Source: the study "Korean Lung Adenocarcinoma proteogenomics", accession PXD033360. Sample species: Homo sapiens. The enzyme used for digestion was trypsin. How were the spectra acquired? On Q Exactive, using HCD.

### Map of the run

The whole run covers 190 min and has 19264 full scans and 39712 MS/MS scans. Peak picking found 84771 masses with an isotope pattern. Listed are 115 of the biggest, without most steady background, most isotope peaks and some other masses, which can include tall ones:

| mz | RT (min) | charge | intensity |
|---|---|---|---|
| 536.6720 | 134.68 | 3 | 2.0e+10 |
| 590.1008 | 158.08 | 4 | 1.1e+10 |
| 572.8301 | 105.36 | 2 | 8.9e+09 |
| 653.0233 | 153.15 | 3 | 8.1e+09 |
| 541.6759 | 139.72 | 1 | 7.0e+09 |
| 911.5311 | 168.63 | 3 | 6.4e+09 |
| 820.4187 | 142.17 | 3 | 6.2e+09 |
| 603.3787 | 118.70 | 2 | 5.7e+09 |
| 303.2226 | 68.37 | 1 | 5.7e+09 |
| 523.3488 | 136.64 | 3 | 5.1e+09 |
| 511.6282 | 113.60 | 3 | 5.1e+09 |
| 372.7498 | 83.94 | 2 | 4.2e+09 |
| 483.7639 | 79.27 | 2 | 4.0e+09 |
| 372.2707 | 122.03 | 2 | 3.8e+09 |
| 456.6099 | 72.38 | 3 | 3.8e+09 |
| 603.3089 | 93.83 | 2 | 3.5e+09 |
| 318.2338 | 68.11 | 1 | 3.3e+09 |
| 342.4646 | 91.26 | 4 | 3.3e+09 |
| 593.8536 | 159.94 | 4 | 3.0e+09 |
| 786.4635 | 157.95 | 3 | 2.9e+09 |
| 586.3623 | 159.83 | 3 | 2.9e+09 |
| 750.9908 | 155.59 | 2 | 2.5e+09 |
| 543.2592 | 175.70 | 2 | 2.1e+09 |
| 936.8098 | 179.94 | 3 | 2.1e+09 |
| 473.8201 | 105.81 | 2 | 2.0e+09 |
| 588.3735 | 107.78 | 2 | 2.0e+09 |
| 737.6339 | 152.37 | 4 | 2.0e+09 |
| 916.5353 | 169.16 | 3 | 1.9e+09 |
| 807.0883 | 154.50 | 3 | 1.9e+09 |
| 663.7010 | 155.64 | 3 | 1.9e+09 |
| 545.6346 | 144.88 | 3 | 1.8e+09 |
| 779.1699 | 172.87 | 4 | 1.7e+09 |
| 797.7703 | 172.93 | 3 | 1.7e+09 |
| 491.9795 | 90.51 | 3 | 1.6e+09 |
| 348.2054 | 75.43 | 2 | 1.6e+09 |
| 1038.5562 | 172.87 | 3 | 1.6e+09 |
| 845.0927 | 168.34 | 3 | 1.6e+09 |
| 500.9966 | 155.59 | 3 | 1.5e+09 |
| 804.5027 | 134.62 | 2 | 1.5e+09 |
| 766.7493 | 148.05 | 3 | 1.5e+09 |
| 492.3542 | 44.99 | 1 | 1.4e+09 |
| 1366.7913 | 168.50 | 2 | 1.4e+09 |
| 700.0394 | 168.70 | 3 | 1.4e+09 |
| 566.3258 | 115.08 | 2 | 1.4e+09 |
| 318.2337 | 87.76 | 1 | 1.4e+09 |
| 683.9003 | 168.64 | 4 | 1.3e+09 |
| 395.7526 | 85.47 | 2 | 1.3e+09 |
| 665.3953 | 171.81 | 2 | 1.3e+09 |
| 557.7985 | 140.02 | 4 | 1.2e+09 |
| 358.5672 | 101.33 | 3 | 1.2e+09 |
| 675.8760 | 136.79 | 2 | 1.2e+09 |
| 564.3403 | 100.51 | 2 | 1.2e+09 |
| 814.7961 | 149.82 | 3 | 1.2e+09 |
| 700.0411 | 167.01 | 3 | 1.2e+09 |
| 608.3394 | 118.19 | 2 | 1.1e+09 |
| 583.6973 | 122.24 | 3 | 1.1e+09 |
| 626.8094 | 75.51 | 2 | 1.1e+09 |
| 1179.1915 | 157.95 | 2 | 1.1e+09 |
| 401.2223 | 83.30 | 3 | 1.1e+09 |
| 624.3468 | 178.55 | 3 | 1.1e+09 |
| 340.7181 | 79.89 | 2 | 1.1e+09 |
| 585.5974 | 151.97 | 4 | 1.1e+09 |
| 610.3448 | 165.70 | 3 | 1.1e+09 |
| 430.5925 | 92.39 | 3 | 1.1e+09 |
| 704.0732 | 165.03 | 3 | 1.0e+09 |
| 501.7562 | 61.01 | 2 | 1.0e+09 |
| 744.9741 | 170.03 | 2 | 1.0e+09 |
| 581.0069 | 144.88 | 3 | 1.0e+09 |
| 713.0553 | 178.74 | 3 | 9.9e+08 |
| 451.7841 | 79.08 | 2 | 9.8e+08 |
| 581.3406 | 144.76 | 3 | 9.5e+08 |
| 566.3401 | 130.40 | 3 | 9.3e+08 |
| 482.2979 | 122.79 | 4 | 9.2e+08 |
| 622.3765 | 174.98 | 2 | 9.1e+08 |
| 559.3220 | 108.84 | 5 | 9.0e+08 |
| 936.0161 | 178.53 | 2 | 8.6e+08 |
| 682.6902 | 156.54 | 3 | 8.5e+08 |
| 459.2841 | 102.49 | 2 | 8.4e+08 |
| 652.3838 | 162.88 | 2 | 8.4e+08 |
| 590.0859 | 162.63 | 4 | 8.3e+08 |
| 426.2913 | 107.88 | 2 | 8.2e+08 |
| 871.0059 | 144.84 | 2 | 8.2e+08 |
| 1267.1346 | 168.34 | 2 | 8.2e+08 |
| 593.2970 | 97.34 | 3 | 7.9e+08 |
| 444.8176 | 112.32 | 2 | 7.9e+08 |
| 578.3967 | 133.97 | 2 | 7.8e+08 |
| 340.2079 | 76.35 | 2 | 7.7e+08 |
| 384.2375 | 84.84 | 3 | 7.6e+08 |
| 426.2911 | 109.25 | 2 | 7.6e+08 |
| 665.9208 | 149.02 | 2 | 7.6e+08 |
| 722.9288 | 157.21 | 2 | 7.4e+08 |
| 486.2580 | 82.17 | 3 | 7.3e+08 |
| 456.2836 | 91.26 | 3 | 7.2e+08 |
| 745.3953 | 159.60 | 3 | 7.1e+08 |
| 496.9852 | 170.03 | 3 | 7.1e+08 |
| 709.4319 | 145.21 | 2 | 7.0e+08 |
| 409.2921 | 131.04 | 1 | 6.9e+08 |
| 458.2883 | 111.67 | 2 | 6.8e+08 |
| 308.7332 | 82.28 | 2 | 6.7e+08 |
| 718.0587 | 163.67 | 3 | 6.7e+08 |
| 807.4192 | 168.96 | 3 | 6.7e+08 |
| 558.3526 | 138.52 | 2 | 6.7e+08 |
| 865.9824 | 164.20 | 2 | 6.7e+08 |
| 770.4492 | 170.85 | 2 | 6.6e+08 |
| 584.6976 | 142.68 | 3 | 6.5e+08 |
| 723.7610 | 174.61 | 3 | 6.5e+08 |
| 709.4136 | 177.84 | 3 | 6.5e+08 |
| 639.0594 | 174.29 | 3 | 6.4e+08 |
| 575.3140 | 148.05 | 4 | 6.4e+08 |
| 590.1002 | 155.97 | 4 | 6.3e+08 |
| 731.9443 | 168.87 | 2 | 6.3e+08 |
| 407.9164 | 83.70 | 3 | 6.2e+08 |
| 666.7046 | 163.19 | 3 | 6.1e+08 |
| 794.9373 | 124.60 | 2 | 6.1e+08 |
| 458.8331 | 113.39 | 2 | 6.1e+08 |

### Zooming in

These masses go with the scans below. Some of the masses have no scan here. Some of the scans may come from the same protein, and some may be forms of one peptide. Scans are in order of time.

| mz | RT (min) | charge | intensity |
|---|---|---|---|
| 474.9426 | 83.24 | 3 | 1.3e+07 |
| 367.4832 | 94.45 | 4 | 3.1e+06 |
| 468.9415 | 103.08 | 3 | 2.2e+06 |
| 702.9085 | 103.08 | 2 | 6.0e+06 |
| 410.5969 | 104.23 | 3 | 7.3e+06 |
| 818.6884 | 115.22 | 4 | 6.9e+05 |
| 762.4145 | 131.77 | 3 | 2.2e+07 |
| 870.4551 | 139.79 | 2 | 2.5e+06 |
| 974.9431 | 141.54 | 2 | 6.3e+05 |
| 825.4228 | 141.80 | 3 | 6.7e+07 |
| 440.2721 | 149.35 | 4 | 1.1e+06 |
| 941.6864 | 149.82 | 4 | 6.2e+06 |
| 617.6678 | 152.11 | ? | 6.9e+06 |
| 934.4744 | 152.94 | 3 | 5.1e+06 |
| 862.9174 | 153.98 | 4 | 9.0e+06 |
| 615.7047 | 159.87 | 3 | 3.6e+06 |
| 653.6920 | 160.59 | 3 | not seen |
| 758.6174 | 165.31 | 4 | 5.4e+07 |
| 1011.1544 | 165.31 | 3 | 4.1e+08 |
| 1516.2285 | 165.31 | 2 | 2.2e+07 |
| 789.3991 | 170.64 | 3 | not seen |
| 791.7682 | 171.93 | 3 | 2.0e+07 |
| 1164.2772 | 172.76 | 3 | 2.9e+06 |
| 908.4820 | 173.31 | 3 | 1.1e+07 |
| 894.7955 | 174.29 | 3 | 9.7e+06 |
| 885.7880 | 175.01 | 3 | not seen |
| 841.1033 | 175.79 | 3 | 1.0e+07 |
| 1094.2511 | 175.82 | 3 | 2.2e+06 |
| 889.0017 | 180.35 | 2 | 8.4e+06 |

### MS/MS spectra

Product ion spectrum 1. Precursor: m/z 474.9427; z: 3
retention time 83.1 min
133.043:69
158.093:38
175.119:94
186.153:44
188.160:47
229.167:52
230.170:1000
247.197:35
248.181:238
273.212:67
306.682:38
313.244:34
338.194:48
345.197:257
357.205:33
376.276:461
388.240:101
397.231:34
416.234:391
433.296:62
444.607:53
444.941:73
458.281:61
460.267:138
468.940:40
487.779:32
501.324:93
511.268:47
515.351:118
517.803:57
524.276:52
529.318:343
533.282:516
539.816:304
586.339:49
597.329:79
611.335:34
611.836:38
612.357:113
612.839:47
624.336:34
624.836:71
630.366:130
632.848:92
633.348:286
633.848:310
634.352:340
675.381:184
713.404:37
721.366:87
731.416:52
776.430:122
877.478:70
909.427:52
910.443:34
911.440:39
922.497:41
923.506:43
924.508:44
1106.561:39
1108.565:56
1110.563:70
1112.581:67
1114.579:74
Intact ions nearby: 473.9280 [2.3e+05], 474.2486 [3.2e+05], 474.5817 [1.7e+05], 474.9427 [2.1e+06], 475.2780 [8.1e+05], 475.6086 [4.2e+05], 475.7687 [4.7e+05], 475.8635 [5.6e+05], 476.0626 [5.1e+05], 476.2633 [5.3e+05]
Best match: (tmt)-DALTTC(cam)RK(tmt) (high)
Protein: Macrophage mannose receptor 1 (MRC1, P22897)
Peak assignments: 133.043 is imm C(cam); 230.170 is cleaved tag; 338.194 is y3-NH3^2+; 345.197 is b1; 376.276 is y1; 388.240 is a2; 397.231 is y4^2+; 416.234 is b2; 468.940 is parent-H2O^3+; 501.324 is a3; 515.351 is y2-NH3; 524.276 is b7^2+; 529.318 is b3; 539.816 is y7^2+; 612.357 is b4-H2O; 630.366 is b4; 675.381 is y3-NH3; 713.404 is b5-H2O; 731.416 is b5; 776.430 is y4-NH3; 877.478 is y5-NH3

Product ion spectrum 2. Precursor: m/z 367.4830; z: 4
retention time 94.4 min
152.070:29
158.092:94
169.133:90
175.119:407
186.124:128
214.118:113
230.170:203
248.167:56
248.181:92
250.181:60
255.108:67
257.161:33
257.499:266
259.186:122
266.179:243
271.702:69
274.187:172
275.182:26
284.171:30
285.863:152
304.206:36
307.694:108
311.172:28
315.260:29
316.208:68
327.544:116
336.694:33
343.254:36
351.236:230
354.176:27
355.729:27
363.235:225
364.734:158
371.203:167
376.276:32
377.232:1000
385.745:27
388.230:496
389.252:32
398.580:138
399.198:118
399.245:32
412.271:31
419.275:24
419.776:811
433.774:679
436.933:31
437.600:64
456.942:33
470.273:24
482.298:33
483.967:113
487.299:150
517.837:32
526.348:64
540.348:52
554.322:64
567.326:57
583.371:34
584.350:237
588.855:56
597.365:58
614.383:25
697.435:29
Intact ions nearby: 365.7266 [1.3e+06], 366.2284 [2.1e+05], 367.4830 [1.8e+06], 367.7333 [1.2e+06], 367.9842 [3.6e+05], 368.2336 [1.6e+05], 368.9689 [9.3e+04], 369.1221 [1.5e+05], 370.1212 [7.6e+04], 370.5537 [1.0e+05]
Best match: (tmt)-IRDRLPVNVR (high)
Protein: Alanyl-tRNA editing protein Aarsd1 (AARSD1, Q9BTE6)
Peak assignments: 158.092 is y1-NH3; 175.119 is y1; 186.124 is int VN-CO; 214.118 is int VN; 230.170 is cleaved tag; 250.181 is b2^2+; 257.161 is y2-NH3; 257.499 is b4^3+; 274.187 is y2; 307.694 is b3^2+; 311.172 is int PVN; 315.260 is a1; 327.544 is b6^3+; 343.254 is b1; 371.203 is y3-NH3; 377.232 is b4-NH3^2+; 385.745 is b4^2+; 388.230 is y3; 398.580 is b8^3+; 433.774 is b5-NH3^2+; 470.273 is y4-NH3; 482.298 is b6-NH3^2+; 487.299 is y4; 540.348 is b7^2+; 554.322 is y9-NH3^2+; 567.326 is y5-NH3; 584.350 is y5; 588.855 is b8-NH3^2+; 597.365 is b8^2+; 614.383 is b3; 697.435 is y6

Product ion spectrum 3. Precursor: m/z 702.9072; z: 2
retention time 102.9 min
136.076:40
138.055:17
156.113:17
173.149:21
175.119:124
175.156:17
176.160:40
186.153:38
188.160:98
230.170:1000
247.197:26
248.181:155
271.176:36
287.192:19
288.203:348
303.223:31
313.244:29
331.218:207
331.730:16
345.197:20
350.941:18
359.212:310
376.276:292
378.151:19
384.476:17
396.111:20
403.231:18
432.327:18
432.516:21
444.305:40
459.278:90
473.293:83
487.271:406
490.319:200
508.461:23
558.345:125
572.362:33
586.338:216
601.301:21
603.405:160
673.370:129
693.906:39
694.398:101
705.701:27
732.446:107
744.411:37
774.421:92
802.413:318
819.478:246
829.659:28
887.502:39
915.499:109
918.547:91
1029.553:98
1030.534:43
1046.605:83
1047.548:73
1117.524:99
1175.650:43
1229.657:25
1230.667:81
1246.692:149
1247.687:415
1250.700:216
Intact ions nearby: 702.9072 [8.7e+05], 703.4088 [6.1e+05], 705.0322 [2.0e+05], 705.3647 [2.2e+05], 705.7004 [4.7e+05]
Best match: (tmt)-EQVSELNK(tmt) (high)
Protein: Melanoma inhibitory activity protein 2 (MIA2, Q96PC5) (or a close relative)
Peak assignments: 230.170 is cleaved tag; 331.218 is a1; 359.212 is b1; 376.276 is y1; 459.278 is a2; 473.293 is y2-NH3; 487.271 is b2; 490.319 is y2; 558.345 is a3; 586.338 is b3; 603.405 is y3; 673.370 is b4; 693.906 is parent-H2O^2+; 694.398 is parent-NH3^2+; 732.446 is y4; 774.421 is a5; 802.413 is b5; 819.478 is y5; 887.502 is a6; 915.499 is b6; 918.547 is y6; 1046.605 is y7

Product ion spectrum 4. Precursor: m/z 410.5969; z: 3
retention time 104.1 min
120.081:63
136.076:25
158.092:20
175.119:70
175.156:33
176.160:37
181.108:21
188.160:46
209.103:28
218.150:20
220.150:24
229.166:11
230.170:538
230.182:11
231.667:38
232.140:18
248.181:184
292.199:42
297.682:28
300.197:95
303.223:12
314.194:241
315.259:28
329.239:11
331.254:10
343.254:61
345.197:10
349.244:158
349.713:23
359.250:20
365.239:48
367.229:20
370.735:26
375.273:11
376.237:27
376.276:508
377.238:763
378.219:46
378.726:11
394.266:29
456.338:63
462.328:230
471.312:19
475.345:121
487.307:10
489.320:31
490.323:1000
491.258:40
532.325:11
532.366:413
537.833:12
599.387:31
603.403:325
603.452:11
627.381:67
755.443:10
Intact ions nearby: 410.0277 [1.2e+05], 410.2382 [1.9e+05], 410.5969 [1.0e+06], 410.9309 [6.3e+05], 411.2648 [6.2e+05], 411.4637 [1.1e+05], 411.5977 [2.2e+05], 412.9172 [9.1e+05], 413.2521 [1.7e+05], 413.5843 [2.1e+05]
Best match: (tmt)-FIHAGVK(tmt) (high)
Protein: Serine/threonine-protein phosphatase CPPED1 (CPPED1, Q9BRF8)
Peak assignments: 120.081 is imm F; 181.108 is int HA-CO; 209.103 is int HA; 230.170 is cleaved tag; 314.194 is b3^2+; 349.244 is a1; 349.713 is b4^2+; 359.250 is y1-NH3; 370.735 is y5^2+; 376.276 is y1; 377.238 is b1; 462.328 is a2; 475.345 is y2; 490.323 is b2; 532.366 is y3; 599.387 is a3; 603.403 is y4; 627.381 is b3; 755.443 is b5

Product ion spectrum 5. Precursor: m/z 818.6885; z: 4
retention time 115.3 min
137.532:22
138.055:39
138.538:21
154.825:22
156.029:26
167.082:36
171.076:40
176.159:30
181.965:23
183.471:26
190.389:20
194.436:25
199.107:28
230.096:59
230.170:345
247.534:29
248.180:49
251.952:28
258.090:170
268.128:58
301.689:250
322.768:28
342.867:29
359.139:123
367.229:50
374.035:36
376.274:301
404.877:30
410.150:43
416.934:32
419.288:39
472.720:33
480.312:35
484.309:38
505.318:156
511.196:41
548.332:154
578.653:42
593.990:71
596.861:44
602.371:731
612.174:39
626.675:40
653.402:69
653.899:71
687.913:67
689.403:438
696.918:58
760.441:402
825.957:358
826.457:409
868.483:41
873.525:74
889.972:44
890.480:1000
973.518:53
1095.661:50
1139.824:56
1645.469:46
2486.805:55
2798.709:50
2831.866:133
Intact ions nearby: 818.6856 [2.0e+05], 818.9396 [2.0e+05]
Best match: (tmt)-HIK(tmt)EEPLSEEEPC(cam)TSTAIASPEK(tmt) picked at isotope +2 (high)
Protein: Nucleolar protein 58 (NOP58, Q9Y2X3)
Peak assignments: 230.096 is int PC(cam)-CO; 230.170 is cleaved tag; 258.090 is int PC(cam); 301.689 is y3^2+; 359.139 is int PC(cam)T; 367.229 is b1; 376.274 is y1; 419.288 is b3^2+; 480.312 is b2; 505.318 is y2; 548.332 is b5^2+; 593.990 is b11^3+; 596.861 is b6^2+; 602.371 is y3; 653.402 is b7^2+; 653.899 is b7^2+ 13C; 687.913 is b8-H2O^2+; 689.403 is y4; 696.918 is b8^2+; 760.441 is y5; 825.957 is b10^2+; 826.457 is b10^2+ 13C; 873.525 is y6; 890.480 is b11^2+; 1095.661 is b5

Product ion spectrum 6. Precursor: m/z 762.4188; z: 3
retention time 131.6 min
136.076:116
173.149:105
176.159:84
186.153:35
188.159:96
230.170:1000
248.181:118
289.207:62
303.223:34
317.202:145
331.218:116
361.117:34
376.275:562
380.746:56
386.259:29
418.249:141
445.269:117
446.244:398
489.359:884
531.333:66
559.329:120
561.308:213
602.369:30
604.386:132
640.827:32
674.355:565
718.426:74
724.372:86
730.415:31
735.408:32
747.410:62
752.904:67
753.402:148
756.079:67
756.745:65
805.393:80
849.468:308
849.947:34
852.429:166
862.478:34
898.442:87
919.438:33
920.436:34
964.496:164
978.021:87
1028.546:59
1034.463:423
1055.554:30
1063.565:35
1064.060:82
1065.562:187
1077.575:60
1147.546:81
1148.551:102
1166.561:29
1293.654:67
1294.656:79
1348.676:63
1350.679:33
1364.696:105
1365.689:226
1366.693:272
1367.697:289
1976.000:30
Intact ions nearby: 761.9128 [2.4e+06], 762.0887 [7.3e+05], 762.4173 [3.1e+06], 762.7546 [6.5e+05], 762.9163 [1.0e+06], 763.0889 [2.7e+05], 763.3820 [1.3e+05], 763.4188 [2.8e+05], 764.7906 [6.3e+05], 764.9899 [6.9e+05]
Best match: (tmt)-TTEYQLSTLEERDIK(tmt) picked at isotope +1 (high)
Protein: Keratin, type I cytoskeletal 20 (KRT20, P35900) (or a close relative)
Peak assignments: 136.076 is imm Y; 230.170 is cleaved tag; 303.223 is a1; 331.218 is b1; 376.275 is y1; 380.746 is y4^2+; 445.269 is y5^2+; 489.359 is y2; 561.308 is b3; 604.386 is y3; 724.372 is b4; 756.079 is parent-H2O^3+; 852.429 is b5; 862.478 is y12^2+; 898.442 is b13^2+

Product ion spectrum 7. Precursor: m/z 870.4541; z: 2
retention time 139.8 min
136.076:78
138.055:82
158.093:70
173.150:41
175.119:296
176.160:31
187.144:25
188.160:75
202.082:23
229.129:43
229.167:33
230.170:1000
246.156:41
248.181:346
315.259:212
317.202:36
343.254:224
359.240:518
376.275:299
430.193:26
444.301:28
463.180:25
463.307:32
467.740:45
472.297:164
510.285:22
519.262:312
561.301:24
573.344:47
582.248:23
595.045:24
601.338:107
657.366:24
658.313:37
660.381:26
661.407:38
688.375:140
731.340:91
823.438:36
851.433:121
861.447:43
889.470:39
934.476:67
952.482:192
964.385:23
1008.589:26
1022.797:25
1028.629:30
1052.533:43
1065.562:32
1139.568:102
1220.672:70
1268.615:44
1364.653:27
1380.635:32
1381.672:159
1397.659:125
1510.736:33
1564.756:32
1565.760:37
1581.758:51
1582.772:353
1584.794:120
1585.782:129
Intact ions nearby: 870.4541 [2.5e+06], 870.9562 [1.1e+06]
Best match: (tmt)-LEESYTLNSDLAR (high)
Protein: Leukocyte elastase inhibitor (SERPINB1, P30740)
Peak assignments: 136.076 is imm Y; 158.093 is y1-NH3; 175.119 is y1; 202.082 is int NS; 229.129 is y2-NH3; 230.170 is cleaved tag; 246.156 is y2; 315.259 is a1; 343.254 is b1; 359.240 is y3; 430.193 is int LNSD; 444.301 is a2; 472.297 is b2; 561.301 is y5; 573.344 is a3; 601.338 is b3; 658.313 is y6-NH3; 660.381 is a4; 688.375 is b4; 823.438 is a5; 851.433 is b5; 861.447 is parent-H2O^2+; 889.470 is y8; 934.476 is b6-H2O; 952.482 is b6; 1052.533 is y9; 1065.562 is b7; 1139.568 is y10; 1268.615 is y11; 1364.653 is b10-NH3; 1380.635 is y12-NH3; 1381.672 is b10; 1397.659 is y12

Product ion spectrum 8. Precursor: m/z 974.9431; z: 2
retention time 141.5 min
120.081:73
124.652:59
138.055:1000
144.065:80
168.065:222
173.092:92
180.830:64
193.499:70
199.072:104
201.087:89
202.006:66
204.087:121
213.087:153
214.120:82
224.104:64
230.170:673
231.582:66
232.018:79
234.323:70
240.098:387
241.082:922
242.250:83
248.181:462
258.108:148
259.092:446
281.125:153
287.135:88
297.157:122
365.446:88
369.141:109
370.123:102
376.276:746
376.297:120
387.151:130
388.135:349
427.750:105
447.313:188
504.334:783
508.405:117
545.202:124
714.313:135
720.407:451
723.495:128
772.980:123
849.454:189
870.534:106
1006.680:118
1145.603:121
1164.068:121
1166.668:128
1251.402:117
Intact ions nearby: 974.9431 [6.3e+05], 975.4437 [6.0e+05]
Best match: unidentified

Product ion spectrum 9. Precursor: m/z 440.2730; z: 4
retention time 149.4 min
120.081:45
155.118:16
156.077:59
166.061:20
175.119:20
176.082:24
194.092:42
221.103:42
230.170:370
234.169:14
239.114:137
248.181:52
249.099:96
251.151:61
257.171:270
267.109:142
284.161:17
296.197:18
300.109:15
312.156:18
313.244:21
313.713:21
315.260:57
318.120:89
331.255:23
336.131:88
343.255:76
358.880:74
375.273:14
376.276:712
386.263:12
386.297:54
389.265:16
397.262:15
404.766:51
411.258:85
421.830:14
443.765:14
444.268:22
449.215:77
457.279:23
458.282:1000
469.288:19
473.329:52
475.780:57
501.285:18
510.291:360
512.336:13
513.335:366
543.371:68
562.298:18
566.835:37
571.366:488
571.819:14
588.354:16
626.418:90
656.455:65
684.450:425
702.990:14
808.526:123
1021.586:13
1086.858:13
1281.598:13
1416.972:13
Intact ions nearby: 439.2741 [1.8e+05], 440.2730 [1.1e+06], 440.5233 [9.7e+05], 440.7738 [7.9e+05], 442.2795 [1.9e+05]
Best match: (tmt)-LDLIHES(-h2o)ILHK(tmt) (fairly high)
Protein: Eukaryotic translation initiation factor 4 gamma 2 (EIF4G2, P78344)
Peak assignments: 230.170 is cleaved tag; 239.114 is int HE-CO; 249.099 is int HE-H2O; 251.151 is int IH; 257.171 is y2^2+; 267.109 is int HE; 296.197 is int S(-h2o)IL; 312.156 is int ES(-h2o)I; 313.713 is y3^2+; 315.260 is a1; 318.120 is int HES(-h2o)-H2O; 336.131 is int HES(-h2o); 343.255 is b1; 358.880 is y7^3+; 376.276 is y1; 404.766 is y5^2+; 411.258 is b5^2+; 449.215 is int IHES(-h2o); 458.282 is b2; 469.288 is y6^2+; 475.780 is b6^2+; 501.285 is b7-H2O^2+; 510.291 is b7^2+; 513.335 is y2; 543.371 is a3; 566.835 is b8^2+; 571.366 is b3; 626.418 is y3; 656.455 is a4; 684.450 is b4; 808.526 is y5

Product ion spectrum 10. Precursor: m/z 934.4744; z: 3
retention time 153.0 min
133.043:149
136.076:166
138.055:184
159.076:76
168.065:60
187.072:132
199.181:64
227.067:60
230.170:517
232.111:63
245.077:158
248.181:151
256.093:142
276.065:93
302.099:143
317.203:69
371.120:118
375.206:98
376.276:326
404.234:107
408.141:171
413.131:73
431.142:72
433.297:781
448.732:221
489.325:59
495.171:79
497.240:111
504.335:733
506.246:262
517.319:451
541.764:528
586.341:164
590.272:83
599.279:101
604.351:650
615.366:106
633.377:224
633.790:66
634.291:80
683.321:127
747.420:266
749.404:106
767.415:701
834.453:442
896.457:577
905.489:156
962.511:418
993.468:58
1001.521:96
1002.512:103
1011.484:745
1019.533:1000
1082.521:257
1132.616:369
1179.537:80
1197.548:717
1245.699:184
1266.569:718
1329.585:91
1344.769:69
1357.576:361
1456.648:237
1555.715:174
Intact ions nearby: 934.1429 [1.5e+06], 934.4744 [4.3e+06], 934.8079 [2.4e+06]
Best match: (tmt)-SSLSYEDADC(cam)VVIIGGASNEAGK(tmt) picked at isotope +1 (high)
Protein: Macrophage mannose receptor 1 (MRC1, P22897)
Peak assignments: 133.043 is imm C(cam); 136.076 is imm Y; 159.076 is int AS; 187.072 is int DA; 227.067 is int ED-H2O; 230.170 is cleaved tag; 245.077 is int ED; 276.065 is int DC(cam); 302.099 is int DAD; 317.203 is b1; 376.276 is y1; 404.234 is b2; 408.141 is int YED; 431.142 is int EDAD; 433.297 is y2; 489.325 is a3; 495.171 is int SYED; 504.335 is y3; 517.319 is b3; 586.341 is b4-H2O; 604.351 is b4; 615.366 is y4-H2O; 633.377 is y4; 747.420 is y5; 749.404 is b5-H2O; 767.415 is b5; 834.453 is y6; 896.457 is b6; 905.489 is y7; 962.511 is y8; 993.468 is b7-H2O; 1001.521 is y9-H2O; 1002.512 is y9-NH3; 1011.484 is b7; 1019.533 is y9; 1082.521 is b8; 1132.616 is y10; 1179.537 is b9-H2O; 1197.548 is b9; 1245.699 is y11; 1329.585 is a10; 1344.769 is y12; 1357.576 is b10; 1456.648 is b11; 1555.715 is b12

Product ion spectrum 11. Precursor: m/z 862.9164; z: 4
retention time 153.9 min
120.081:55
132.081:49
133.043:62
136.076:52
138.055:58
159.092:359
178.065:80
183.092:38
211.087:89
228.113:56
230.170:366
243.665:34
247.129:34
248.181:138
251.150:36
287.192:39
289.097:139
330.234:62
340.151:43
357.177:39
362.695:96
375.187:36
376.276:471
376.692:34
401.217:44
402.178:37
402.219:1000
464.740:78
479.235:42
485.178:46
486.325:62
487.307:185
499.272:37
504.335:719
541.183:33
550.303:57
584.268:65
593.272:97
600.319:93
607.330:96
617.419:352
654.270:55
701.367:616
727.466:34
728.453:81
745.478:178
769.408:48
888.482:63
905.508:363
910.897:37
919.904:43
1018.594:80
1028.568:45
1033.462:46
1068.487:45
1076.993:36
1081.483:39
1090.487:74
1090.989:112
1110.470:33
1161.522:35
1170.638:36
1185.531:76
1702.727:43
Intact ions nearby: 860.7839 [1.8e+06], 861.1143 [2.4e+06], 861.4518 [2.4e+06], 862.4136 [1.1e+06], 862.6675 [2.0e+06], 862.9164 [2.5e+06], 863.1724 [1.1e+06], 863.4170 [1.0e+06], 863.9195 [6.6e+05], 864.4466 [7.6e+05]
Best match: (tmt)-GDPTM(ox)SWNDINC(cam)EHLNNWIC(cam)QIQK(tmt) picked at isotope +1 (medium)
Protein: Macrophage mannose receptor 1 (MRC1, P22897), if the peptide is right
Peak assignments: 133.043 is imm C(cam); 159.092 is imm W; 230.170 is cleaved tag; 251.150 is int HL; 287.192 is b1; 289.097 is int C(cam)Q; 376.276 is y1; 402.178 is int IC(cam)Q; 402.219 is b2; 479.235 is int HLNN; 486.325 is y2-H2O; 487.307 is y2-NH3; 499.272 is b3; 504.335 is y2; 541.183 is int NC(cam)EH; 600.319 is b4; 617.419 is y3; 727.466 is y4-H2O; 728.453 is y4-NH3; 745.478 is y4; 888.482 is y5-NH3; 905.508 is y5; 1018.594 is y6; 1185.531 is b9-CH4SO

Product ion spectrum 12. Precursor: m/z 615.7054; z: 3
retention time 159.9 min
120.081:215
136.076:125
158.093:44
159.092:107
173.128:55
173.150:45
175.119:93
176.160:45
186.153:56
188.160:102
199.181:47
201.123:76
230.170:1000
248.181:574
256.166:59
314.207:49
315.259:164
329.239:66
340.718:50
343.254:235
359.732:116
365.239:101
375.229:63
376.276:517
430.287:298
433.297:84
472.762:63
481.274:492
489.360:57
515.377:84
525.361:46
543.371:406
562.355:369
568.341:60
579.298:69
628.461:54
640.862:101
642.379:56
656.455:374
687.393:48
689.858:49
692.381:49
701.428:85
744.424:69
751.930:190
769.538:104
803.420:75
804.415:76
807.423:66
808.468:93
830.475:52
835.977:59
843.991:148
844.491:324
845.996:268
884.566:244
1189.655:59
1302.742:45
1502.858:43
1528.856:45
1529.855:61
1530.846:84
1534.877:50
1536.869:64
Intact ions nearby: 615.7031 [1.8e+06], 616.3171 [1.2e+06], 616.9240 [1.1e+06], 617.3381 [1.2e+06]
Best match: (tmt)-LSLLLDNERWK(tmt) (high)
Protein: Vacuolar protein sorting-associated protein 54 (VPS54, Q9P1Q0)
Peak assignments: 159.092 is imm W; 173.128 is int SL-CO; 201.123 is int SL; 230.170 is cleaved tag; 314.207 is int SLL; 315.259 is a1; 343.254 is b1; 359.732 is y3^2+; 376.276 is y1; 430.287 is b2; 472.762 is y5-NH3^2+; 481.274 is y5^2+; 515.377 is a3; 525.361 is b3-H2O; 543.371 is b3; 562.355 is y2; 628.461 is a4; 642.379 is b9^2+; 656.455 is b4; 701.428 is y3-NH3; 751.930 is y10^2+; 769.538 is b5; 830.475 is y4-NH3; 884.566 is b6; 1189.655 is y7; 1302.742 is y8; 1502.858 is y10

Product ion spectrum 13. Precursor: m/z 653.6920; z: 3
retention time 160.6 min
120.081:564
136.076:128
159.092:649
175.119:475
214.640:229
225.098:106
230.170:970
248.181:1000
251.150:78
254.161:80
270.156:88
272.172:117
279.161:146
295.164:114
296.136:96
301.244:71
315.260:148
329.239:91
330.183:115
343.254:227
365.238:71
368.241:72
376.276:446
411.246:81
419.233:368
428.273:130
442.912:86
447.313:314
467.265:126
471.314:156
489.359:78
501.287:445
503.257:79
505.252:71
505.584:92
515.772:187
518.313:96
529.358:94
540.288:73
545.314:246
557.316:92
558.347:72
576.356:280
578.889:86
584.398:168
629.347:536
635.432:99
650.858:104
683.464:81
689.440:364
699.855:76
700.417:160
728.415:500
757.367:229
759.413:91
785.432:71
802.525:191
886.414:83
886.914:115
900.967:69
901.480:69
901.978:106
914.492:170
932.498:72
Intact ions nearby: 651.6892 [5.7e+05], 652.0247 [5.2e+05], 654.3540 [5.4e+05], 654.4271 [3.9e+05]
Best match: (tmt)-VGDQVWLFIDEPRR (high)
Protein: Alanine--tRNA ligase, cytoplasmic (AARS1, P49588)
Peak assignments: 120.081 is imm F; 159.092 is imm W; 175.119 is y1; 214.640 is y3^2+; 230.170 is cleaved tag; 270.156 is y4-H2O^2+; 279.161 is y4^2+; 301.244 is a1; 329.239 is b1; 411.246 is y3-NH3; 428.273 is y3; 501.287 is b3; 540.288 is y4-NH3; 557.316 is y4; 629.347 is b4; 700.417 is a5; 728.415 is b5; 785.432 is y6; 914.492 is b6; 932.498 is y7

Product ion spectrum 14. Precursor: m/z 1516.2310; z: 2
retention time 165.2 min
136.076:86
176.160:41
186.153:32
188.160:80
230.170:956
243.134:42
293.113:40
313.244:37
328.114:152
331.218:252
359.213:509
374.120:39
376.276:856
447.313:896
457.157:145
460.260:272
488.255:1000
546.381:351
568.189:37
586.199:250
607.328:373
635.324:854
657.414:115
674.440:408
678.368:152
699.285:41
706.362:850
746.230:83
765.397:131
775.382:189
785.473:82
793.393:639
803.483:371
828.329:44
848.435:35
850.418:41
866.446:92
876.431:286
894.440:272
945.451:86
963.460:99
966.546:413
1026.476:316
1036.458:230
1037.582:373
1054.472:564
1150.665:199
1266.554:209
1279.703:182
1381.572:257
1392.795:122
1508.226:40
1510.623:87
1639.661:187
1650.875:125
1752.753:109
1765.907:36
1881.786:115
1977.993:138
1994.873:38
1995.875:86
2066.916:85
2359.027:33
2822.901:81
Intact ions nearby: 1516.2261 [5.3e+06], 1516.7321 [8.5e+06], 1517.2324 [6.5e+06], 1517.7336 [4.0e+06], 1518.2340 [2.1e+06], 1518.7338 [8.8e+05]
Best match: (tmt)-EEFASTC(cam)PDDEEIELAYEQVAK(tmt) (high)
Protein: Chloride intracellular channel protein 1 (CLIC1, O00299)
Peak assignments: 136.076 is imm Y; 230.170 is cleaved tag; 243.134 is int EI; 293.113 is int YE; 328.114 is int PDD; 331.218 is a1; 359.213 is b1; 374.120 is int DEE; 376.276 is y1; 447.313 is y2; 457.157 is int PDDE; 460.260 is a2; 488.255 is b2; 546.381 is y3; 586.199 is int PDDEE; 607.328 is a3; 635.324 is b3; 657.414 is y4-NH3; 674.440 is y4; 678.368 is a4; 699.285 is int PDDEEI; 706.362 is b4; 765.397 is a5; 775.382 is b5-H2O; 785.473 is y5-H2O; 793.393 is b5; 803.483 is y5; 866.446 is a6; 876.431 is b6-H2O; 894.440 is b6; 966.546 is y6; 1026.476 is a7; 1036.458 is b7-H2O; 1037.582 is y7; 1054.472 is b7; 1150.665 is y8; 1266.554 is b9; 1279.703 is y9; 1381.572 is b10; 1392.795 is y10; 1510.623 is b11; 1639.661 is b12; 1650.875 is y12; 1752.753 is b13; 1765.907 is y13; 1881.786 is b14; 1977.993 is y15; 1994.873 is b15; 1995.875 is b15 13C

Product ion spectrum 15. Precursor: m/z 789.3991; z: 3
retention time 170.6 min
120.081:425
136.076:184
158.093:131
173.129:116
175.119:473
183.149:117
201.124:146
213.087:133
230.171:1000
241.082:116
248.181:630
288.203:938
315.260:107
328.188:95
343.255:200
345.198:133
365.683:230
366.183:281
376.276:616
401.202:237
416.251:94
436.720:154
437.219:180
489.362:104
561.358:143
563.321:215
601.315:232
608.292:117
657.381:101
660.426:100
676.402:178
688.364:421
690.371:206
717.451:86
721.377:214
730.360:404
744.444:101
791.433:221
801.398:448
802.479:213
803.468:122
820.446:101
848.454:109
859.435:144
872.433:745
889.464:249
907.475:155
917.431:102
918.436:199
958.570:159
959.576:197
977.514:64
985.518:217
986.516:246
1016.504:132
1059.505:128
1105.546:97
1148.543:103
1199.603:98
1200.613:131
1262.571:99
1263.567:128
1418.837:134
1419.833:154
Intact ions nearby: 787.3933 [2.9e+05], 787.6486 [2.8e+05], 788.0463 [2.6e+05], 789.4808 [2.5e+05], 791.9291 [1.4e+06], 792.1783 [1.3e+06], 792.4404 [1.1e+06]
Best match: (tmt)-M(ox)GSSLVSIESAAESSFLSYR (fairly high)
Protein: Macrophage mannose receptor 1 (MRC1, P22897)
Peak assignments: 120.081 is imm F; 136.076 is imm Y; 158.093 is y1-NH3; 175.119 is y1; 230.171 is cleaved tag; 608.292 is b4; 657.381 is b5-CH4SO; 721.377 is b5; 730.360 is y13^2+; 820.446 is b6; 859.435 is y7; 889.464 is b7-H2O; 907.475 is b7; 1059.505 is y9

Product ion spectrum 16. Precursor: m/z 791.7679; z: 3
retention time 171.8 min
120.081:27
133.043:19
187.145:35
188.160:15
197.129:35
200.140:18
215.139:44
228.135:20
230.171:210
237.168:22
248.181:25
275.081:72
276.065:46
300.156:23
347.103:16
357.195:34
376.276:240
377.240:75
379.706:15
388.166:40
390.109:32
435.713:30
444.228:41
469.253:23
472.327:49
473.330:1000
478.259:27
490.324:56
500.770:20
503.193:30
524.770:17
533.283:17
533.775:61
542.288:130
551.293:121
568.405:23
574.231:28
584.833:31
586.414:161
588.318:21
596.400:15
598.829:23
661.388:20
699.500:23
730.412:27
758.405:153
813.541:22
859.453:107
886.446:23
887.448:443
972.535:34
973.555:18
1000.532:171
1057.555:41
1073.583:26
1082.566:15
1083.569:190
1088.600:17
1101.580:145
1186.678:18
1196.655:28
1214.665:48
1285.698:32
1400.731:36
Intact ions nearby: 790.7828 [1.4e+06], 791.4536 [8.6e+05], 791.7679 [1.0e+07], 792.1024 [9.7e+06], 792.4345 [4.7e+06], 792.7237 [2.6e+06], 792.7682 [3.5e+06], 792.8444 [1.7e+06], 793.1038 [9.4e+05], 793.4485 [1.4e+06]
Best match: (tmt)-FLD(-h2o)GNELTLADC(cam)NLLPK(tmt) (fairly high)
Protein: Chloride intracellular channel protein 1 (CLIC1, O00299)
Peak assignments: 120.081 is imm F; 133.043 is imm C(cam); 187.145 is int LT-CO; 197.129 is int LT-H2O; 200.140 is int NL-CO; 215.139 is int LT; 228.135 is int NL; 230.171 is cleaved tag; 237.168 is y2^2+; 275.081 is int C(cam)N; 276.065 is int DC(cam); 300.156 is int LAD; 347.103 is int ADC(cam); 376.276 is y1; 377.240 is b1; 388.166 is int C(cam)NL; 390.109 is int DC(cam)N; 473.330 is y2; 490.324 is b2; 503.193 is int DC(cam)NL; 568.405 is y3-H2O; 586.414 is y3; 699.500 is y4; 730.412 is a5; 758.405 is b5; 813.541 is y5; 859.453 is a6; 887.448 is b6; 972.535 is a7; 1000.532 is b7; 1073.583 is a8; 1083.569 is b8-H2O; 1088.600 is y7; 1101.580 is b8; 1196.655 is b9-H2O; 1214.665 is b9; 1285.698 is b10; 1400.731 is b11

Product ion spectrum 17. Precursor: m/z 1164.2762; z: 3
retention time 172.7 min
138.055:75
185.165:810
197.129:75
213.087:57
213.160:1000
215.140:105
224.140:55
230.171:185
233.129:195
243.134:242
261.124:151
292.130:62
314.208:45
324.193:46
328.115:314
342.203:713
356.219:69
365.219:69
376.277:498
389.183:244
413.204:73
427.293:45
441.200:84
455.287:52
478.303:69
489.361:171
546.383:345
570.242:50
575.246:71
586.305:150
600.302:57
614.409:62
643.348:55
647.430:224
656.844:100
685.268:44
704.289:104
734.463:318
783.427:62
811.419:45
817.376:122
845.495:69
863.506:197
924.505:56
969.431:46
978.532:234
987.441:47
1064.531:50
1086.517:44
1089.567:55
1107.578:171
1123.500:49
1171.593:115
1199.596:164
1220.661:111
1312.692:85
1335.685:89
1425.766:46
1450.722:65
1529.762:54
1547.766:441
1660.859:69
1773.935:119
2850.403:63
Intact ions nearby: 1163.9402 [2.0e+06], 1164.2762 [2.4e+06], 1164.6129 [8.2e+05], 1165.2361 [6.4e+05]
Best match: VLELPYQGEELSM(ox)VILLPDDIEDESTGLK(tmt) (medium); VLELP(ox)YQGEELSMVILLPDDIEDESTGLK(tmt) (very low)
The doubt is over which residue is modified.
Protein: Leukocyte elastase inhibitor (SERPINB1, P30740)
Peak assignments under the best match: 185.165 is a2; 213.087 is int PD; 213.160 is b2; 215.140 is int LE-CO; 230.171 is cleaved tag; 233.129 is int PY-CO; 243.134 is int LE; 261.124 is int PY; 292.130 is int YQ; 314.208 is a3; 324.193 is b3-H2O; 328.115 is int PDD; 342.203 is b3; 356.219 is int LEL; 376.277 is y1; 389.183 is int PYQ; 427.293 is a4; 441.200 is int LPDD; 455.287 is b4; 489.361 is y2; 546.383 is y3; 570.242 is int PDDIE; 575.246 is int PYQGE; 647.430 is y4; 685.268 is int PDDIED; 704.289 is int PYQGEE; 734.463 is y5; 845.495 is y6-H2O; 863.506 is y6; 978.532 is y7; 1089.567 is y8-H2O; 1107.578 is y8; 1220.661 is y9; 1335.685 is y10; 1450.722 is y11; 1529.762 is y12-H2O; 1547.766 is y12; 1660.859 is y13; 1773.935 is y14

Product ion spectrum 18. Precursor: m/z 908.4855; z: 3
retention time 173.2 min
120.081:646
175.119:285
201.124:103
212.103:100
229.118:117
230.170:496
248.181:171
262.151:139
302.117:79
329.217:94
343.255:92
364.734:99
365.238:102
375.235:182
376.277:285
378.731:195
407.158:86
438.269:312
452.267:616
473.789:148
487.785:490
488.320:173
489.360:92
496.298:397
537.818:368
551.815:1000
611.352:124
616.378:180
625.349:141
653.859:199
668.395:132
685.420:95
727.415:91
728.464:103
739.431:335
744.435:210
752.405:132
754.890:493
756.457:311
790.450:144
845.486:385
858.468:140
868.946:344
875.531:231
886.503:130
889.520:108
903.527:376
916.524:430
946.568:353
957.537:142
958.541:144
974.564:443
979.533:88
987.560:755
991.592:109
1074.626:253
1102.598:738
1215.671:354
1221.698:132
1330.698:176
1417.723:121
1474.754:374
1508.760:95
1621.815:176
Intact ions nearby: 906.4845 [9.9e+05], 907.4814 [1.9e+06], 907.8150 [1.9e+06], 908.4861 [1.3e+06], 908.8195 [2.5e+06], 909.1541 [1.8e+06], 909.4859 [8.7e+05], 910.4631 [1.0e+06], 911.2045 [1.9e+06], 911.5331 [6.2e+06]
Best match: (tmt)-REVAAFAQFGSDLDAATQQLLSR (high)
Protein: ATP synthase F(1) complex subunit alpha, mitochondrial (ATP5F1A, P25705)
Peak assignments: 120.081 is imm F; 175.119 is y1; 201.124 is int LS; 229.118 is int EV; 230.170 is cleaved tag; 262.151 is y2; 375.235 is y3; 378.731 is b5^2+; 407.158 is int FGSD; 452.267 is b6^2+; 487.785 is b7^2+; 488.320 is y4; 551.815 is b8^2+; 616.378 is y5; 625.349 is b9^2+; 653.859 is b10^2+; 668.395 is b4-NH3; 685.420 is b4; 727.415 is y6-NH3; 728.464 is a5; 739.431 is b5-NH3; 744.435 is y6; 754.890 is b12^2+; 756.457 is b5; 845.486 is y7; 868.946 is b14^2+; 875.531 is a6; 886.503 is b6-NH3; 903.527 is b6; 916.524 is y8; 946.568 is a7; 957.537 is b7-NH3; 958.541 is b7-NH3 13C; 974.564 is b7; 987.560 is y9; 1215.671 is y11; 1330.698 is y12; 1417.723 is y13; 1474.754 is y14; 1508.760 is b12; 1621.815 is y15

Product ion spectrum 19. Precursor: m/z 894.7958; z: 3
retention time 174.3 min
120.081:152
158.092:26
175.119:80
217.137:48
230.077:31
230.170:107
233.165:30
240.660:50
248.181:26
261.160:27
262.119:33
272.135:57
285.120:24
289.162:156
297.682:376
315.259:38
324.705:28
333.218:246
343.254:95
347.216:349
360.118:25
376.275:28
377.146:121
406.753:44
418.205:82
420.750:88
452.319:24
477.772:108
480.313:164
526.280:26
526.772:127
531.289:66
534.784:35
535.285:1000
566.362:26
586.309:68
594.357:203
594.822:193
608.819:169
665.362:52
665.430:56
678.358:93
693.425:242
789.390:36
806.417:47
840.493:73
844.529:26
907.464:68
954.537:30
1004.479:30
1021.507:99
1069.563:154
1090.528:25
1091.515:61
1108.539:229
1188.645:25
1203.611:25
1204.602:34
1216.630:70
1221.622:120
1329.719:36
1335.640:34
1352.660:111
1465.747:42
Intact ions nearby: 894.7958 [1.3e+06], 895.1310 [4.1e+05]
Best match: (tmt)-LHNVFNDFLMLSNTQFIENR picked at isotope +1 (high)
Protein: WASH complex subunit 2A (WASHC2A, Q641Q2) (or a close relative)
Peak assignments: 120.081 is imm F; 158.092 is y1-NH3; 175.119 is y1; 230.077 is int ND; 230.170 is cleaved tag; 233.165 is int FL-CO; 240.660 is b2^2+; 261.160 is int FL; 262.119 is int FN; 272.135 is y2-NH3; 289.162 is y2; 297.682 is b3^2+; 315.259 is a1; 343.254 is b1; 347.216 is b4^2+; 377.146 is int FND; 418.205 is y3; 420.750 is b5^2+; 452.319 is a2; 477.772 is b6^2+; 480.313 is b2; 526.280 is b7-H2O^2+; 526.772 is b7-NH3^2+; 531.289 is y4; 535.285 is b7^2+; 566.362 is a3; 594.357 is b3; 608.819 is b8^2+; 665.362 is b9^2+; 665.430 is a4; 678.358 is y5; 693.425 is b4; 789.390 is y6-NH3; 806.417 is y6; 840.493 is b5; 907.464 is y7; 954.537 is b6; 1004.479 is y8-NH3; 1021.507 is y8; 1069.563 is b7; 1090.528 is y9-H2O; 1091.515 is y9-NH3; 1108.539 is y9; 1203.611 is y10-H2O; 1204.602 is y10-NH3; 1216.630 is b8; 1221.622 is y10; 1329.719 is b9; 1335.640 is y11-NH3; 1352.660 is y11; 1465.747 is y12

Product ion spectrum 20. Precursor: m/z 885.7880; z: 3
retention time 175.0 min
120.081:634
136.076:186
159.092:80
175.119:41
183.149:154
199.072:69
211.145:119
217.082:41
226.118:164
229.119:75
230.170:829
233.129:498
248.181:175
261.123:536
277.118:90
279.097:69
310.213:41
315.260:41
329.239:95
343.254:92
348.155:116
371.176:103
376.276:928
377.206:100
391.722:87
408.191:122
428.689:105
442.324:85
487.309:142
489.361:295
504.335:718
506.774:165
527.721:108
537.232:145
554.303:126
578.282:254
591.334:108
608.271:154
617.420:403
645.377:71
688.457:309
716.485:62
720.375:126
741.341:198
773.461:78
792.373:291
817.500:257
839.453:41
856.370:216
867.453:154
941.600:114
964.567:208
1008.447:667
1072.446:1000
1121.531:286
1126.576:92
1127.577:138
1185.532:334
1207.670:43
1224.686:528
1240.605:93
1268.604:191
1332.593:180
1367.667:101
Best match: (tmt)-M(ox)SNYDTDLFVPYFEAIQK(tmt) (high)
Protein: Alanine--tRNA ligase, cytoplasmic (AARS1, P49588)
Peak assignments: 120.081 is imm F; 136.076 is imm Y; 199.072 is int DT-H2O; 217.082 is int DT; 229.119 is int DL; 230.170 is cleaved tag; 233.129 is int PY-CO; 261.123 is int PY; 277.118 is int FE; 279.097 is int YD; 348.155 is int FEA; 376.276 is y1; 377.206 is b1; 408.191 is int PYF; 487.309 is y2-NH3; 504.335 is y2; 537.232 is int PYFE; 578.282 is b3; 608.271 is int PYFEA; 617.420 is y3; 688.457 is y4; 741.341 is b4; 792.373 is b5-CH4SO; 817.500 is y5; 856.370 is b5; 964.567 is y6; 1008.447 is b7-CH4SO; 1072.446 is b7; 1121.531 is b8-CH4SO; 1185.532 is b8; 1224.686 is y8; 1268.604 is b9-CH4SO; 1332.593 is b9; 1367.667 is b10-CH4SO

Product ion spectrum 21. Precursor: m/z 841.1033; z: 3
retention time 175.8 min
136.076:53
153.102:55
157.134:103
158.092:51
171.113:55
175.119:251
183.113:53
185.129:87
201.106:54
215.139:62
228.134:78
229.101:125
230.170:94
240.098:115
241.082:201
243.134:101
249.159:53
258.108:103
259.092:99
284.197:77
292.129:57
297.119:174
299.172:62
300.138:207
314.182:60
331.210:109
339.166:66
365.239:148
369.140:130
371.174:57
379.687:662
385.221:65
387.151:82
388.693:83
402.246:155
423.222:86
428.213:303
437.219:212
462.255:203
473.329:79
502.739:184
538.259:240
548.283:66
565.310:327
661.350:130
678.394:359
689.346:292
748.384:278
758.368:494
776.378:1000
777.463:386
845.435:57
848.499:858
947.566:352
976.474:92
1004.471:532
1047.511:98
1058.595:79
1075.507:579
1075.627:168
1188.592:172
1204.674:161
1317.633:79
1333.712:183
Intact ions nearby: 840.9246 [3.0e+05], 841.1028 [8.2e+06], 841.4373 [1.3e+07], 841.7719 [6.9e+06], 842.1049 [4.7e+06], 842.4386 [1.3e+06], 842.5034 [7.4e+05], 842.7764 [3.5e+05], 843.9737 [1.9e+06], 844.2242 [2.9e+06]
Best match: (tmt)-Q(-nh3)GQYSPMAIEEQVAVIYAGVR (very low); (tmt)-QGQ(-nh3)YSPMAIEEQVAVIYAGVR (very low)
The doubt is over which residue is modified.
Protein: ATP synthase F(1) complex subunit alpha, mitochondrial (ATP5F1A, P25705), if the peptide is right
Peak assignments under the best match: 136.076 is imm Y; 157.134 is int AI-CO; 158.092 is y1-NH3; 171.113 is int VA; 175.119 is y1; 185.129 is int AI; 201.106 is int PM-CO; 215.139 is int IE-CO; 228.134 is int QV; 229.101 is int PM; 230.170 is cleaved tag; 240.098 is int EQ-H2O; 241.082 is int EE-H2O; 243.134 is int IE; 258.108 is int EQ; 259.092 is int EE; 284.197 is int AVI; 292.129 is int QY; 299.172 is int QVA; 300.138 is int PMA; 314.182 is y3-NH3; 331.210 is y3; 369.140 is int EEQ-H2O; 385.221 is y4-NH3; 387.151 is int EEQ; 402.246 is y4; 428.213 is int EQVA; 548.283 is y5-NH3; 565.310 is y5; 661.350 is a4; 678.394 is y6; 689.346 is b4; 748.384 is a5; 758.368 is b5-H2O; 776.378 is b5; 777.463 is y7; 848.499 is y8; 947.566 is y9; 976.474 is a7; 1004.471 is b7; 1047.511 is a8; 1058.595 is y10-NH3; 1075.507 is b8; 1075.627 is y10; 1188.592 is b9; 1204.674 is y11; 1317.633 is b10; 1333.712 is y12

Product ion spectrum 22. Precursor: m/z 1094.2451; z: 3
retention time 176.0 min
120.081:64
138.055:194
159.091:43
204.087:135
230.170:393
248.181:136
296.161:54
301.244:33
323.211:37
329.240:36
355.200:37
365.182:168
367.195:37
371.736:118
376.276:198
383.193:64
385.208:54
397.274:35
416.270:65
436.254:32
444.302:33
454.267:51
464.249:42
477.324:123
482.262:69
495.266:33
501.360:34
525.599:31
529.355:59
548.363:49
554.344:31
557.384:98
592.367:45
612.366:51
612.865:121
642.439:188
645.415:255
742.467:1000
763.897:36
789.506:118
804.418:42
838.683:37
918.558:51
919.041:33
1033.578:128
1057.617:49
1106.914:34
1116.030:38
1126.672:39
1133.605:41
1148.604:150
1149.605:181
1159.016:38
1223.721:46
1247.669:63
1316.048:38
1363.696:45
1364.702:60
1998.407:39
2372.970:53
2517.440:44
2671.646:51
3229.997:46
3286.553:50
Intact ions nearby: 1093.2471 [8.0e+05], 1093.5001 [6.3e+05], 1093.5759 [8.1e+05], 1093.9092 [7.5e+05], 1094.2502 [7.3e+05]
Best match: (tmt)-VSLLFEDDVDSGGSLFGSPPTSVPPATK(tmt) picked at isotope +3 (high)
Protein: WASH complex subunit 2A (WASHC2A, Q641Q2) (or a close relative)
Peak assignments: 120.081 is imm F; 230.170 is cleaved tag; 296.161 is int PPT; 301.244 is a1; 323.211 is y4^2+; 329.240 is b1; 367.195 is int PPAT; 371.736 is y5^2+; 376.276 is y1; 383.193 is int SPPT; 385.208 is int PTSV; 416.270 is b2; 477.324 is y2; 482.262 is int PPTSV; 501.360 is a3; 529.355 is b3; 548.363 is y3; 612.366 is y10^2+; 612.865 is y10^2+ 13C; 642.439 is b4; 645.415 is y4; 742.467 is y5; 789.506 is b5; 918.558 is b6; 1033.578 is b7; 1126.672 is y9; 1148.604 is b8; 1149.605 is b8 13C; 1223.721 is y10; 1247.669 is b9

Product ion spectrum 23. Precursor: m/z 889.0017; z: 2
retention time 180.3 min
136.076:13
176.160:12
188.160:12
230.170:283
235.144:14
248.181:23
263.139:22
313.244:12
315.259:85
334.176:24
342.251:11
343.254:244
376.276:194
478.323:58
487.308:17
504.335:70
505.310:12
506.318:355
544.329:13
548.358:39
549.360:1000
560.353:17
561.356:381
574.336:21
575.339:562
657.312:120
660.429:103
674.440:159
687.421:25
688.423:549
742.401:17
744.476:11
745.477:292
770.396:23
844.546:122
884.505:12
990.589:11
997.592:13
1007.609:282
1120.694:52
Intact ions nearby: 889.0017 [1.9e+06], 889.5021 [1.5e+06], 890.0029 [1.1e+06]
Best match: (tmt)-LYC(triox)IYVAIGQK(tmt) (fairly high)
Protein: ATP synthase F(1) complex subunit alpha, mitochondrial (ATP5F1A, P25705)
Peak assignments: 136.076 is imm Y; 230.170 is cleaved tag; 235.144 is int YV-CO; 263.139 is int YV; 315.259 is a1; 334.176 is int YVA; 343.254 is b1; 376.276 is y1; 478.323 is a2; 487.308 is y2-NH3; 504.335 is y2; 506.318 is b2; 544.329 is y3-NH3; 561.356 is y3; 657.312 is b3; 674.440 is y4; 742.401 is a4; 745.477 is y5; 770.396 is b4; 844.546 is y6; 990.589 is y7-NH3; 1007.609 is y7; 1120.694 is y8

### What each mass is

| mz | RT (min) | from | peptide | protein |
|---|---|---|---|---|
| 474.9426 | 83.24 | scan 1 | (tmt)-DALTTC(cam)RK(tmt) | MRC1 |
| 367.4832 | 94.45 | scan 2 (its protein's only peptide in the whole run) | (tmt)-IRDRLPVNVR | AARSD1 (rests on one peptide) |
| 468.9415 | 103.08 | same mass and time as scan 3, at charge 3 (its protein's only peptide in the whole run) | (tmt)-EQVSELNK(tmt) | MIA2 (or a close relative) (rests on one peptide) |
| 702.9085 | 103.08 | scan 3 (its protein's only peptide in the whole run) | (tmt)-EQVSELNK(tmt) | MIA2 (or a close relative) (rests on one peptide) |
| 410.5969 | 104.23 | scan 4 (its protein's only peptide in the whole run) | (tmt)-FIHAGVK(tmt) | CPPED1 (rests on one peptide) |
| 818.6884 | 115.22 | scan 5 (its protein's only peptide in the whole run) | (tmt)-HIK(tmt)EEPLSEEEPC(cam)TSTAIASPEK(tmt) picked at isotope +2 | NOP58 (rests on one peptide) |
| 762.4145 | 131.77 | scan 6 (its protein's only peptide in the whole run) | (tmt)-TTEYQLSTLEERDIK(tmt) picked at isotope +1 | KRT20 (or a close relative) (rests on one peptide) |
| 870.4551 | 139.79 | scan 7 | (tmt)-LEESYTLNSDLAR | SERPINB1 |
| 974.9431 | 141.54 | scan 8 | unknown | - |
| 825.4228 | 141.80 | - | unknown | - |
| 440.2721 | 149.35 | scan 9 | (tmt)-LDLIHES(-h2o)ILHK(tmt) | EIF4G2 |
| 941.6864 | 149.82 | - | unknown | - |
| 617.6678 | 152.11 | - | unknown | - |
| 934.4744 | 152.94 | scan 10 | (tmt)-SSLSYEDADC(cam)VVIIGGASNEAGK(tmt) picked at isotope +1 | MRC1 |
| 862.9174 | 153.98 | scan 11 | (tmt)-GDPTM(ox)SWNDINC(cam)EHLNNWIC(cam)QIQK(tmt) picked at isotope +1 (uncertain) | MRC1, if the peptide is right |
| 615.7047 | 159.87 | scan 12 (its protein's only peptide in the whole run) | (tmt)-LSLLLDNERWK(tmt) | VPS54 (rests on one peptide) |
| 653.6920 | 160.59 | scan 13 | (tmt)-VGDQVWLFIDEPRR | AARS1 |
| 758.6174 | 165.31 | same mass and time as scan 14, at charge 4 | (tmt)-EEFASTC(cam)PDDEEIELAYEQVAK(tmt) | CLIC1 |
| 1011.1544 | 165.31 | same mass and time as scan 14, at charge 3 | (tmt)-EEFASTC(cam)PDDEEIELAYEQVAK(tmt) | CLIC1 |
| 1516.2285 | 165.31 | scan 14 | (tmt)-EEFASTC(cam)PDDEEIELAYEQVAK(tmt) | CLIC1 |
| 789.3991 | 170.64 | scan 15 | (tmt)-M(ox)GSSLVSIESAAESSFLSYR | MRC1 |
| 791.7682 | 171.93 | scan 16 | (tmt)-FLD(-h2o)GNELTLADC(cam)NLLPK(tmt) | CLIC1 |
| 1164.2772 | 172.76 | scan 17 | VLELPYQGEELSM(ox)VILLPDDIEDESTGLK(tmt) (site uncertain) | SERPINB1 |
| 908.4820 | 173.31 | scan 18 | (tmt)-REVAAFAQFGSDLDAATQQLLSR | ATP5F1A |
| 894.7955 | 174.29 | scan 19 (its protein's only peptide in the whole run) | (tmt)-LHNVFNDFLMLSNTQFIENR picked at isotope +1 | WASHC2A (or a close relative) (rests on one peptide) |
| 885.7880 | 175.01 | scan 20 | (tmt)-M(ox)SNYDTDLFVPYFEAIQK(tmt) | AARS1 |
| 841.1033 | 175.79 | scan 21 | (tmt)-Q(-nh3)GQYSPMAIEEQVAVIYAGVR (only a guess) | ATP5F1A, if the peptide is right |
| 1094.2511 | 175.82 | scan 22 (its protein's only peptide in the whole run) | (tmt)-VSLLFEDDVDSGGSLFGSPPTSVPPATK(tmt) picked at isotope +3 | WASHC2A (or a close relative) (rests on one peptide) |
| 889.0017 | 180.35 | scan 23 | (tmt)-LYC(triox)IYVAIGQK(tmt) | ATP5F1A |

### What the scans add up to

- Scans 1, 10 and 15: 3 peptides of Macrophage mannose receptor 1 (MRC1, P22897). These scans cover residues 386-393, 1043-1065 and 1266-1285 of its 1456 residues. Scan 11 may belong here too.
- Scans 7 and 17: 2 peptides of Leukocyte elastase inhibitor (SERPINB1, P30740). These scans cover residues 216-244 and 278-290 of its 379 residues.
- Scans 13 and 20: 2 peptides of Alanine--tRNA ligase, cytoplasmic (AARS1, P49588). These scans cover residues 255-272 and 585-598 of its 968 residues.
- Scans 14 and 16: 2 peptides of Chloride intracellular channel protein 1 (CLIC1, O00299). These scans cover residues 167-183 and 217-238 of its 241 residues.
- Scans 18 and 23: 2 peptides of ATP synthase F(1) complex subunit alpha, mitochondrial (ATP5F1A, P25705). These scans cover residues 242-252 and 441-463 of its 553 residues. Scan 21 may belong here too.
- Scans 19 and 22: 2 peptides of WASH complex subunit 2A (WASHC2A, Q641Q2). These scans cover residues 79-98 and 687-714 of its 1341 residues. Each could also come from a close relative.